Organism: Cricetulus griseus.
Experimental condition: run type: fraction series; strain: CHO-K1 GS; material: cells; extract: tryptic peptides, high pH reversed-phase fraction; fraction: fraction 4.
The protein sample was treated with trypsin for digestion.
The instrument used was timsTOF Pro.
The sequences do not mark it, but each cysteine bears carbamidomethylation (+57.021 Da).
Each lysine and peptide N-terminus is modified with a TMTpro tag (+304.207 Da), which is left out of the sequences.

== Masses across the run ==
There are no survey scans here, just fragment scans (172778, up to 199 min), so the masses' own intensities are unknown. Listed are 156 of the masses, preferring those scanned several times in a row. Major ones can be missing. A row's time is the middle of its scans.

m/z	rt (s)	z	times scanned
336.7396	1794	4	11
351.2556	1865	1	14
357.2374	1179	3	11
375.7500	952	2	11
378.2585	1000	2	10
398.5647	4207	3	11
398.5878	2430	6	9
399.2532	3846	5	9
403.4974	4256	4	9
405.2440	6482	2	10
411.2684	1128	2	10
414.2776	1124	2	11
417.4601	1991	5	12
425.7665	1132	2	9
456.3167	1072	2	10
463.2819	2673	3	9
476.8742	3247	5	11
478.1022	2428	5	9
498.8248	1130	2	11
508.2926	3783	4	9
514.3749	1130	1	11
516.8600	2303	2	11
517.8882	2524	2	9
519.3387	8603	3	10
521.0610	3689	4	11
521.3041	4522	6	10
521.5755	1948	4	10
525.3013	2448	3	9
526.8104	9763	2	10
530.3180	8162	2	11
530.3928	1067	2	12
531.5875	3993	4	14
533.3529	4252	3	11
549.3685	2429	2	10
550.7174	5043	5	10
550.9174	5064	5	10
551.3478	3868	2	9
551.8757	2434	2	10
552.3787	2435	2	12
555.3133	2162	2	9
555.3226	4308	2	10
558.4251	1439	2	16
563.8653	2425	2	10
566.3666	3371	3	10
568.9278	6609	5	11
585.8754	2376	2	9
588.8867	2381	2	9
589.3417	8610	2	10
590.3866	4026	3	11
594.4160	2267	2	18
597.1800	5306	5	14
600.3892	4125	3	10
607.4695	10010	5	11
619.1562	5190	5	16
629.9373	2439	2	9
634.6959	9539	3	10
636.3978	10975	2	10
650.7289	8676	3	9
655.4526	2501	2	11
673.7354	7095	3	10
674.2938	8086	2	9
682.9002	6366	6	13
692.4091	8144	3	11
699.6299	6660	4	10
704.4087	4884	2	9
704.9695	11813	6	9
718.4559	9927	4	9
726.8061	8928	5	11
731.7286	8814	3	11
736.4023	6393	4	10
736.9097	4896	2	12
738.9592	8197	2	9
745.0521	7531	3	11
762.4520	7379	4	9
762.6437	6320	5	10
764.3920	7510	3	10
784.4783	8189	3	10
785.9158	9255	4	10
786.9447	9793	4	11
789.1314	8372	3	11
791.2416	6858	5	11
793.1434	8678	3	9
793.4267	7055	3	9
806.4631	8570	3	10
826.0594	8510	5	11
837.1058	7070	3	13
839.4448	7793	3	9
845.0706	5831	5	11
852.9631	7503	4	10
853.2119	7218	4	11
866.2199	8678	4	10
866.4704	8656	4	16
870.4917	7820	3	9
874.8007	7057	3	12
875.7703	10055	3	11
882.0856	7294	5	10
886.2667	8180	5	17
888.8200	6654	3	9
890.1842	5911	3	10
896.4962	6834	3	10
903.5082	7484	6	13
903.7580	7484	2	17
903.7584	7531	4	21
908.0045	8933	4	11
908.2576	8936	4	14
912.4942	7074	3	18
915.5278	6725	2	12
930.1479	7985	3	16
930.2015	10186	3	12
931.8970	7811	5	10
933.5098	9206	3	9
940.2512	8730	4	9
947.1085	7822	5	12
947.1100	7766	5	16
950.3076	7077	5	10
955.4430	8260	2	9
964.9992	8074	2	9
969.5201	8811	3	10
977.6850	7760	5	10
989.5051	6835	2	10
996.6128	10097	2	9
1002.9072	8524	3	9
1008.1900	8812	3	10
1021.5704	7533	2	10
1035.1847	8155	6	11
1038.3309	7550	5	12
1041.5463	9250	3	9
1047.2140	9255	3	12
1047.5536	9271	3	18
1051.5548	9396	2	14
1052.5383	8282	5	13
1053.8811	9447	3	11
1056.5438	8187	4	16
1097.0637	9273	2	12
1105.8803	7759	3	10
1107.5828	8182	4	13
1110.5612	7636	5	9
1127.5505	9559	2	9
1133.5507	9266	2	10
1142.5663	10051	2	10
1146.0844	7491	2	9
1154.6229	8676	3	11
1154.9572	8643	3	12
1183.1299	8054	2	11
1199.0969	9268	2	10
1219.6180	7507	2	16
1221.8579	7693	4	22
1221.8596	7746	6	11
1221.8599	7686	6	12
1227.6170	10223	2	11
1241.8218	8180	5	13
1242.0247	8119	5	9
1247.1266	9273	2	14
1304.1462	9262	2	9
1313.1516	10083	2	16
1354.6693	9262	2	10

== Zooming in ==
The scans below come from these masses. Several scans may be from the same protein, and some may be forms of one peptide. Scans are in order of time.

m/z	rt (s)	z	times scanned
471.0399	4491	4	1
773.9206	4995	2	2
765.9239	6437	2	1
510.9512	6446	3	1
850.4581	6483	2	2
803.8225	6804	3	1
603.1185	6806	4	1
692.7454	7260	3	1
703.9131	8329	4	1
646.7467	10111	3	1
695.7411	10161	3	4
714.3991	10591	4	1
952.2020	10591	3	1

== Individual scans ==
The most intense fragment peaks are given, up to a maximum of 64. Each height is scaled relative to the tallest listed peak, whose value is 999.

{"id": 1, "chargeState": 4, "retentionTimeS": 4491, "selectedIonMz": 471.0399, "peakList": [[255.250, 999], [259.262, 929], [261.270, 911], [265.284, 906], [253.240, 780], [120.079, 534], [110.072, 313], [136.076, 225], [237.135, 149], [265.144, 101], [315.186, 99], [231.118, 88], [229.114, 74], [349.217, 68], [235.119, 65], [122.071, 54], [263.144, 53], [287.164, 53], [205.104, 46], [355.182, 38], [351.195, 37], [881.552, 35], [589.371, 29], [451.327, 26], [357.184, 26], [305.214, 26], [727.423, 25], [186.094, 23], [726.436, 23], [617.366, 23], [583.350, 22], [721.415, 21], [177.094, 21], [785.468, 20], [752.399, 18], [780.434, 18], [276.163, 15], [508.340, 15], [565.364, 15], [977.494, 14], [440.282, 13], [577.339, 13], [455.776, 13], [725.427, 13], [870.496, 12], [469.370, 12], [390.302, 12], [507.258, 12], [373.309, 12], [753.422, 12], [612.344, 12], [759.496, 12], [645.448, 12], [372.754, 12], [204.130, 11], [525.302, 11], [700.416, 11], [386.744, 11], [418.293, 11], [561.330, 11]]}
Candidate: no peptide assigned

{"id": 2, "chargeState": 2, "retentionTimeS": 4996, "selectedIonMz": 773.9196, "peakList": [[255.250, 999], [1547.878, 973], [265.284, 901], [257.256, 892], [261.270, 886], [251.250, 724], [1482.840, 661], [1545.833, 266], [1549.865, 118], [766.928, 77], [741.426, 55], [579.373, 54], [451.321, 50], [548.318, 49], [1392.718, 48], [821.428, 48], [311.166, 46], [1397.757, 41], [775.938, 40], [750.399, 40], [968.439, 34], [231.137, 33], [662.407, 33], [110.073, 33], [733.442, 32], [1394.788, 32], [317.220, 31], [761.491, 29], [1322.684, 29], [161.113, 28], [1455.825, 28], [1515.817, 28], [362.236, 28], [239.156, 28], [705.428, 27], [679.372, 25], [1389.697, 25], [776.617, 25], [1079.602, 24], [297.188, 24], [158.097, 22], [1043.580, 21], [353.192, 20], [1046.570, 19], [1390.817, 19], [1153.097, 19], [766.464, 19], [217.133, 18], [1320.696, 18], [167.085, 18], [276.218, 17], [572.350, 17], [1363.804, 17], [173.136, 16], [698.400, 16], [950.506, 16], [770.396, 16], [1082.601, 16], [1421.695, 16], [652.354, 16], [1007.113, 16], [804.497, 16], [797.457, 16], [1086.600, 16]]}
Candidate: GWMAAM[+15.9949]QK (confidence 0.90)
Source protein: Glutathione-dependent dehydroascorbate reductase (I79_024438, G3IKN5)
Marked peaks: b1+ (362.236), y1+ (451.321), b2+ (548.318), y2+ (579.373), b4+ (750.399), y4+ (797.457), y5-CH4SO+ (804.497), b5+ (821.428)

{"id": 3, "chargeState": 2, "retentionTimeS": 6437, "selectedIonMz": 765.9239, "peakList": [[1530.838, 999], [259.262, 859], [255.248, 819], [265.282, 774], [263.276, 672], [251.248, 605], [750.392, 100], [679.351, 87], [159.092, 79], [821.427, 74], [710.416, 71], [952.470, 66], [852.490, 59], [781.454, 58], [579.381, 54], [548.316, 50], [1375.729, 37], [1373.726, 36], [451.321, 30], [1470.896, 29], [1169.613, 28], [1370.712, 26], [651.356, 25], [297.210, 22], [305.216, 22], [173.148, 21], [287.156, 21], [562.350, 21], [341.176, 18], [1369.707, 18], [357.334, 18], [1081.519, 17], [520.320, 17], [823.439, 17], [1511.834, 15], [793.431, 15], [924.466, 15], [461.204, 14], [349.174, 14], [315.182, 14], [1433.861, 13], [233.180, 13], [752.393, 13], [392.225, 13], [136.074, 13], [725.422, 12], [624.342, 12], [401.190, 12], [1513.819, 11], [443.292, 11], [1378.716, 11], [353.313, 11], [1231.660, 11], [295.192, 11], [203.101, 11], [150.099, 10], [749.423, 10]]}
Compared with scan 2, this peptide measures about 15.99 Da lighter. The peaks in common include scan 2's b2+, b4+, b5+, y1+ and y2+. Shifted by that mass: that scan's y4+ to 781.454.
Candidate: GWMAAMQK (confidence 0.90)
Source protein: Glutathione-dependent dehydroascorbate reductase (I79_024438, G3IKN5)
Marked peaks: imm. W (159.092), intact tag (305.216), y1+ (451.321), a2+ (520.320), b2+ (548.316), y2-NH3+ (562.350), y2+ (579.381), a3+ (651.356), b3+ (679.351), y3+ (710.416), b4+ (750.392), y4+ (781.454), a5+ (793.431), b5+ (821.427), y5+ (852.490), b6+ (952.470), y7+ (1169.613), precursor+ (1530.838)

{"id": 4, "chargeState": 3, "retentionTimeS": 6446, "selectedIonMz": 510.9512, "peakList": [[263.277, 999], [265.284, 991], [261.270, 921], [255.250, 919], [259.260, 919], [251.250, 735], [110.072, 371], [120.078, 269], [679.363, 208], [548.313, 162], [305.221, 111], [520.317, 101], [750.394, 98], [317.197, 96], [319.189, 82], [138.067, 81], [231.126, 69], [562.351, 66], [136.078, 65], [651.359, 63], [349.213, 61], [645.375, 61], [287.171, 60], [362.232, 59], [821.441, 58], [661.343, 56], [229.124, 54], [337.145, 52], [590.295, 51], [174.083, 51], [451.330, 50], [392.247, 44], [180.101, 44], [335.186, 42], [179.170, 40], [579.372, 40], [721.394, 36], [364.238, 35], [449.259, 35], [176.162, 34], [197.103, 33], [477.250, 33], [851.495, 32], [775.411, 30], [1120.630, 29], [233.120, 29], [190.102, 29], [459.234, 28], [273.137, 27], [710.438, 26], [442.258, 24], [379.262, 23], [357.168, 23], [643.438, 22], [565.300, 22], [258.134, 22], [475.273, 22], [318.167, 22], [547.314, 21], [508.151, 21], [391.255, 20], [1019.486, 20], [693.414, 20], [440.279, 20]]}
The same neutral mass as scan 3, at another charge and at about the same time. Shared peaks include that scan's b2+, b3+, b4+, b5+ and y2+.
Candidate: GWMAAMQK (confidence 0.90)
Source protein: Glutathione-dependent dehydroascorbate reductase (I79_024438, G3IKN5)
Marked peaks: b1+ (362.232), a2+ (520.317), b2+ (548.313), y2-NH3+ (562.351), y2+ (579.372), a3+ (651.359), b3-H2O+ (661.343), b3+ (679.363), b4+ (750.394), b5+ (821.441)

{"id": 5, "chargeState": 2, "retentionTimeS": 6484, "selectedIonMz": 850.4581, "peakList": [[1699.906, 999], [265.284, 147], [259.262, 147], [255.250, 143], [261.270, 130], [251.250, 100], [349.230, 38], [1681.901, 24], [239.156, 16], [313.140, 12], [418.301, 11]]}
Candidate: LMFSSVNSNLQR (confidence 0.60)
Source protein: E3 ubiquitin-protein ligase MARCHF5 (Marchf5, A0A9J7JIK3), if the peptide is right
Marked peaks: b1+ (418.301), precursor+ (1699.906)

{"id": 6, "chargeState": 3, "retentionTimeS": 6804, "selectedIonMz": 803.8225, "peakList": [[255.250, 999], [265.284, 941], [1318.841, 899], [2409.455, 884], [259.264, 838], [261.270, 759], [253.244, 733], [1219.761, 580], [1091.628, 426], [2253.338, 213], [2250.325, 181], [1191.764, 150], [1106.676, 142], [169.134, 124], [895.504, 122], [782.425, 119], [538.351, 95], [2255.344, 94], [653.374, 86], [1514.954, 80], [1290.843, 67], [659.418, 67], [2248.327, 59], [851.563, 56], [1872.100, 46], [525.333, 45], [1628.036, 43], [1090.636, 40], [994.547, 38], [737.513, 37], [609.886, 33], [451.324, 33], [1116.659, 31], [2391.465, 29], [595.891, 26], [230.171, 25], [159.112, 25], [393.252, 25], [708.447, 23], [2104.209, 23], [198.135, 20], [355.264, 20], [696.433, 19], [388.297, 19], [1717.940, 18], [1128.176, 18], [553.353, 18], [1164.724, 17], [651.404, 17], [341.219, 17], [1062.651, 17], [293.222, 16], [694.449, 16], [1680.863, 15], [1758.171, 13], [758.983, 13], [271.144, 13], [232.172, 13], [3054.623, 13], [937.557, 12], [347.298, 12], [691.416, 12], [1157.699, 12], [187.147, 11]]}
Candidate: KNPTGLVPVLEDSK (confidence 0.99)
Source protein: Glutathione-dependent dehydroascorbate reductase (I79_024438, G3IKN5)
Marked peaks: y1+ (451.324), b4++ (525.333), y2+ (538.351), b7-NH3++ (651.404), y3+ (653.374), b8++ (708.447), b1+ (737.513), y4+ (782.425), b2+ (851.563), y5+ (895.504), y7+ (1091.628), b5+ (1106.676), a6+ (1191.764), b6+ (1219.761), a7+ (1290.843), b7+ (1318.841), b9+ (1514.954), b10+ (1628.036), b12+ (1872.100), precursor+ (2409.455)

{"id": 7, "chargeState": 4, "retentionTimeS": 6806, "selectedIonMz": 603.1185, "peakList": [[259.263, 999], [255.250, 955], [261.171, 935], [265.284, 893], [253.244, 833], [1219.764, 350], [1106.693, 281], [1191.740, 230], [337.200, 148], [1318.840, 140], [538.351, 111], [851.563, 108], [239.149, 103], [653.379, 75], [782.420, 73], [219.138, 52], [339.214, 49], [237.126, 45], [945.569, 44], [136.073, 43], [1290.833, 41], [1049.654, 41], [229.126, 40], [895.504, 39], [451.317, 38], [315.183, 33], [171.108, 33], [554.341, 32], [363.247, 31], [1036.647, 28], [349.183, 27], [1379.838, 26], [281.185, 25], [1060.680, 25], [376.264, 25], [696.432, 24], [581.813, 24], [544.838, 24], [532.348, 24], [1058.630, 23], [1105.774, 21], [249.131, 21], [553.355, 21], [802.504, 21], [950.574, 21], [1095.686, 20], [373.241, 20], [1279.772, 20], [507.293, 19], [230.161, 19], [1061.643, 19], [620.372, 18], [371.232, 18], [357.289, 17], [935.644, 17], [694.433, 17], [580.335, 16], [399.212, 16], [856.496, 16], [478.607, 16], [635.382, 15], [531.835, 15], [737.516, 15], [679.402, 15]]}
Same neutral mass as scan 6, in a different charge state and at about the same time. Recurring here: that scan's b2+, b6+, b7+, y1+, y2+, y3+, y4+ and y5+.
Candidate: KNPTGLVPVLEDSK (confidence 0.99)
Source protein: Glutathione-dependent dehydroascorbate reductase (I79_024438, G3IKN5)
Marked peaks: y1+ (451.317), y2+ (538.351), b5-H2O++ (544.838), y3+ (653.379), b1+ (737.516), y4+ (782.420), b2+ (851.563), y5+ (895.504), b4+ (1049.654), b6+ (1219.764), a7+ (1290.833), b7+ (1318.840)

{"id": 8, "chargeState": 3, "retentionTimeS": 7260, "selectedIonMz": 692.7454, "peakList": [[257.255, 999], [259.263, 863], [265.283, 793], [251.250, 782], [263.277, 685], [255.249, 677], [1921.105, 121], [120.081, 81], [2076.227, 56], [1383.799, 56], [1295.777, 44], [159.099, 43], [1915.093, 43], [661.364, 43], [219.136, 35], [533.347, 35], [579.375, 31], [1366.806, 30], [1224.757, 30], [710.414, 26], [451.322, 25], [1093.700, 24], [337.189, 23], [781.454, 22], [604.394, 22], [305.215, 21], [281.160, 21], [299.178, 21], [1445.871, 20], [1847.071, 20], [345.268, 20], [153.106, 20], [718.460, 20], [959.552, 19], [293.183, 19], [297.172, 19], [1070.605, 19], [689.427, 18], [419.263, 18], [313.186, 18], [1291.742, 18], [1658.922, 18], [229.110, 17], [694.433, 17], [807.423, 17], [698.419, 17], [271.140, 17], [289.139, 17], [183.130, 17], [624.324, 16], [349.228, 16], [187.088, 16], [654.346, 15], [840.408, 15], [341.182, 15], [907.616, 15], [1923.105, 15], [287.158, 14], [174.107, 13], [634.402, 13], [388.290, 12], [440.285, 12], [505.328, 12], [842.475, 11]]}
Relative to scan 3, this peptide measures about 545.38 Da heavier. The peaks in common include scan 3's y1+, y2+, y3+ and y4+. Moved by the same mass: that scan's b2+ to 1093.700 (b4+ here), b3+ to 1224.757 (b5+ here), b4+ to 1295.777 (b6+ here), b5+ to 1366.806 (b7+ here).
Candidate: LKGWMAAMQK (confidence 0.90)
Source protein: Glutathione-dependent dehydroascorbate reductase (I79_024438, G3IKN5)
Marked peaks: intact tag (305.215), y1+ (451.322), y2+ (579.375), y3+ (710.414), y4+ (781.454), b3+ (907.616), b4+ (1093.700), b5+ (1224.757), b6+ (1295.777), b7+ (1366.806), y9+ (1658.922), precursor+ (2076.227)

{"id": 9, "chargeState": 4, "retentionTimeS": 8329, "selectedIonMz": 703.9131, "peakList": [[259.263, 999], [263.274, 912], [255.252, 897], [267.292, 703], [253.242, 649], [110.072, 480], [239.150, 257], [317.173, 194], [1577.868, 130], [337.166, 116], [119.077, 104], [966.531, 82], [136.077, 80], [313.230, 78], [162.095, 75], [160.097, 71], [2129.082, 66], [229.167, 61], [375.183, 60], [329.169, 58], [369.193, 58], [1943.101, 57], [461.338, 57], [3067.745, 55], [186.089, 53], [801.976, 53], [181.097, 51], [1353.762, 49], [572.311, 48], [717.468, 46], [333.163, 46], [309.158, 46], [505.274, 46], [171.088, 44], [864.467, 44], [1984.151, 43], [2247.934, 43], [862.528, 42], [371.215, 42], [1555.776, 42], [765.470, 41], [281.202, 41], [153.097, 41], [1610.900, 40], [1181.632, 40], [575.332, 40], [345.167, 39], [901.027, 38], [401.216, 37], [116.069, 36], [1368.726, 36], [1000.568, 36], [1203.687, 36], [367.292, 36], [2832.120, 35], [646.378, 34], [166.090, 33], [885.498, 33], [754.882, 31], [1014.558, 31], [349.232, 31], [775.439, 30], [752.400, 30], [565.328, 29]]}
Candidate: unassigned

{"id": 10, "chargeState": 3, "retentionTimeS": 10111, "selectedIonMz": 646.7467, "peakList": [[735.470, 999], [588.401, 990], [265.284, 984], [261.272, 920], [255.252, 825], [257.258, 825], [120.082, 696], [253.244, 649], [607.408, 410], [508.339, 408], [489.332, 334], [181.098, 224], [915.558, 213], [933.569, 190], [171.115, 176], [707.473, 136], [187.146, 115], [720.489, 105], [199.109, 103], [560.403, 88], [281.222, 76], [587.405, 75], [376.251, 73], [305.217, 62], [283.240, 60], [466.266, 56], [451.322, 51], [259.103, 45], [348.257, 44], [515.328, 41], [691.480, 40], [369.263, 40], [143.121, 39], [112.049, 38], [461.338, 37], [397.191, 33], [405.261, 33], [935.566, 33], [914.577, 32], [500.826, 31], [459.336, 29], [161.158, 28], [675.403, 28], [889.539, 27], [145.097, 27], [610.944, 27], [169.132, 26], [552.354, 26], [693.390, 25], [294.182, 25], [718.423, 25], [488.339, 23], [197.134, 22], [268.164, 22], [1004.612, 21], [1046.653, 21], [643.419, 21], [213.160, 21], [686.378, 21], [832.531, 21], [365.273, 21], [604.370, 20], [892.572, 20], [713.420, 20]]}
Candidate: ALVFPTIATIVGK (confidence 0.99)
Source protein: E3 ubiquitin-protein ligase MARCHF5 (Marchf5, A0A9J7JIK3)
Marked peaks: imm. F (120.082), int(PT-H2O) (181.098), int(PT) (199.109), int(LV) (213.160), a1+ (348.257), b1+ (376.251), y1+ (451.322), a2+ (461.338), b2+ (489.332), y2+ (508.339), a3+ (560.403), b3+ (588.401), y3+ (607.408), a4+ (707.473), y4+ (720.489), b4+ (735.470), b5+ (832.531), y6+ (892.572), b6-H2O+ (915.558), b6+ (933.569), b7+ (1046.653)

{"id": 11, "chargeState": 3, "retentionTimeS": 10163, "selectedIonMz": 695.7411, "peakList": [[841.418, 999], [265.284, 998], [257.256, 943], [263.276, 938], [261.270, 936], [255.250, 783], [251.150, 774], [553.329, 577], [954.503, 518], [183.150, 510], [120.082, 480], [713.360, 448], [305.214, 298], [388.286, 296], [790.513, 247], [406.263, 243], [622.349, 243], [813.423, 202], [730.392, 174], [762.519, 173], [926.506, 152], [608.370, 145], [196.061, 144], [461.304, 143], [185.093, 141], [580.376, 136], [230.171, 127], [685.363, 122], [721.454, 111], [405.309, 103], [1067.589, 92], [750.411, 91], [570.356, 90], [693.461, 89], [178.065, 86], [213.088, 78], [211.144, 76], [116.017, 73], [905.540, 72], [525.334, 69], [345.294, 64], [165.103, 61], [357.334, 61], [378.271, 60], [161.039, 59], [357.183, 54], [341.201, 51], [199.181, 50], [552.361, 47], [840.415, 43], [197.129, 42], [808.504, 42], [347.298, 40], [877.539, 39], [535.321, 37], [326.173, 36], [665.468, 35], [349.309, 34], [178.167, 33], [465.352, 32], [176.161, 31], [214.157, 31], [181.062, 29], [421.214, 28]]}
Candidate: VQIYTADISEIPK (confidence 0.55); else LKNNNRDLSM[+15.9949]VR with an M+1 precursor (confidence 0.10)
The fragments do not clearly separate these candidates.
Source protein: Histone-lysine N-methyltransferase NSD2 (Nsd2, A0A8C2QEJ5), if the peptide is right
Marked peaks, taking the likeliest candidate: intact tag (305.214), y7++ (553.329), y4+ (790.513), b4+ (808.504), y5+ (877.539)

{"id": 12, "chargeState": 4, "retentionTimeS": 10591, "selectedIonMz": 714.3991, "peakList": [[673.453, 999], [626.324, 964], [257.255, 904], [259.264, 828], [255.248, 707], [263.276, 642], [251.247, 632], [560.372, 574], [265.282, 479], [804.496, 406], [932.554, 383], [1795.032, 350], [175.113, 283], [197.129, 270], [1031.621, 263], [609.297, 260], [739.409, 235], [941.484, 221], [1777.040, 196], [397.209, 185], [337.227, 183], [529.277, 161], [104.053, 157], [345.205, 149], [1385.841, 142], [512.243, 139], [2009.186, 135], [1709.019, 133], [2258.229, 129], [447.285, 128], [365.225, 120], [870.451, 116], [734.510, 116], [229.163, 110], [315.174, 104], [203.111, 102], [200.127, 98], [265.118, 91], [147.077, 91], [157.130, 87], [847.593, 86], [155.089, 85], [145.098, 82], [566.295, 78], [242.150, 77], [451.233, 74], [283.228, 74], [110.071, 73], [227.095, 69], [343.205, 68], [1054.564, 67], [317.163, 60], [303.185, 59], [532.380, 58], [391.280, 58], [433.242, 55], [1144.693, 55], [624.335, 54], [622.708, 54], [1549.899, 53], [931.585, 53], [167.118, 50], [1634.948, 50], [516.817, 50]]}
Candidate: AALIMQVLQLTADQIAMLPPEQR (confidence 0.99)
Source protein: Cleavage stimulation factor subunit 2 tau variant (Cstf2t, A0A9J7JJ37)
Marked peaks: imm. M (104.053), b2+ (447.285), y4-NH3+ (512.243), y4+ (529.277), a3+ (532.380), b3+ (560.372), y5-NH3+ (609.297), y5+ (626.324), b4+ (673.453), y6+ (739.409), b5+ (804.496), y7+ (870.451), b6+ (932.554), y8+ (941.484), b7+ (1031.621), y9+ (1054.564), b8+ (1144.693), b10+ (1385.841)

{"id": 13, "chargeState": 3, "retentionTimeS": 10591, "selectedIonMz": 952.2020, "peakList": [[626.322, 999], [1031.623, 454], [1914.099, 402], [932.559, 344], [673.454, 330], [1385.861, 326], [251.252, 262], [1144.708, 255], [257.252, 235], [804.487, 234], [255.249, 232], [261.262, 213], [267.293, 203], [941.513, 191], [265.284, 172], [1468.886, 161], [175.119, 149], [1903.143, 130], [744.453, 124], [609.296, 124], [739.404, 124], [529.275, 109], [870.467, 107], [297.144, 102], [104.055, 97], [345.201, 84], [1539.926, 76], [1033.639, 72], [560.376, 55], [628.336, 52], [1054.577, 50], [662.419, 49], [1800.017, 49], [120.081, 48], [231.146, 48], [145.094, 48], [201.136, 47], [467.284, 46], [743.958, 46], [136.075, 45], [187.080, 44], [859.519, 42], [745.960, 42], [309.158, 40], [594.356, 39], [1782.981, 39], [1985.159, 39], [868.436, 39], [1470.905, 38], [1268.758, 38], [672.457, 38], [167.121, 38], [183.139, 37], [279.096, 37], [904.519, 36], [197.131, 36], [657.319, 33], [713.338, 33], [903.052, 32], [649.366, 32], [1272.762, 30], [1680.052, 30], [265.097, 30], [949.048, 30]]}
The same neutral mass as scan 12, at another charge and at about the same time. Shared peaks include scan 12's b7+, b8+, b10+, y4+, y5+, y6+, y7+ and y9+.
Candidate: AALIMQVLQLTADQIAMLPPEQR (confidence 0.99)
Source protein: Cleavage stimulation factor subunit 2 tau variant (Cstf2t, A0A9J7JJ37)
Marked peaks: imm. M (104.055), y1+ (175.119), y4+ (529.275), b3+ (560.376), y5-NH3+ (609.296), y5+ (626.322), b4+ (673.454), y6+ (739.404), b5+ (804.487), y7+ (870.467), b6+ (932.559), b7+ (1031.623), y9+ (1054.577), b8+ (1144.708), b9+ (1272.762), b10+ (1385.861), b11-H2O+ (1468.886), b12-H2O+ (1539.926), b14-H2O+ (1782.981), b15+ (1914.099), b16+ (1985.159)

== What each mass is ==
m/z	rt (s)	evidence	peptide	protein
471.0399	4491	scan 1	unlabelled	-
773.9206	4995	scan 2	GWMAAM[+15.9949]QK	Glutathione-dependent dehydroascorbate reductase (G3IKN5)
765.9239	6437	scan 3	GWMAAMQK	Glutathione-dependent dehydroascorbate reductase (G3IKN5)
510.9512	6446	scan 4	GWMAAMQK	Glutathione-dependent dehydroascorbate reductase (G3IKN5)
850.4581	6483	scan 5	LMFSSVNSNLQR (uncertain)	Marchf5, if the peptide is right
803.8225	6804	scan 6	KNPTGLVPVLEDSK	Glutathione-dependent dehydroascorbate reductase (G3IKN5)
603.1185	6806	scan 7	KNPTGLVPVLEDSK	Glutathione-dependent dehydroascorbate reductase (G3IKN5)
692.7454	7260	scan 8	LKGWMAAMQK	Glutathione-dependent dehydroascorbate reductase (G3IKN5)
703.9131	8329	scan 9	unlabelled	-
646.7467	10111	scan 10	ALVFPTIATIVGK	Marchf5
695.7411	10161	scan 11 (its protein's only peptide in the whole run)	VQIYTADISEIPK (uncertain)	Nsd2, if the peptide is right (rests on one peptide)
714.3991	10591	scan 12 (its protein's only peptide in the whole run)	AALIMQVLQLTADQIAMLPPEQR	Cstf2t (rests on one peptide)
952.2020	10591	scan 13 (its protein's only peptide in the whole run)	AALIMQVLQLTADQIAMLPPEQR	Cstf2t (rests on one peptide)

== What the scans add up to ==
- Scans 2, 3, 4, 6, 7 and 8: 3 peptides of Glutathione-dependent dehydroascorbate reductase (I79_024438, G3IKN5). These scans cover residues 66-79 and 276-285 of its 318 residues.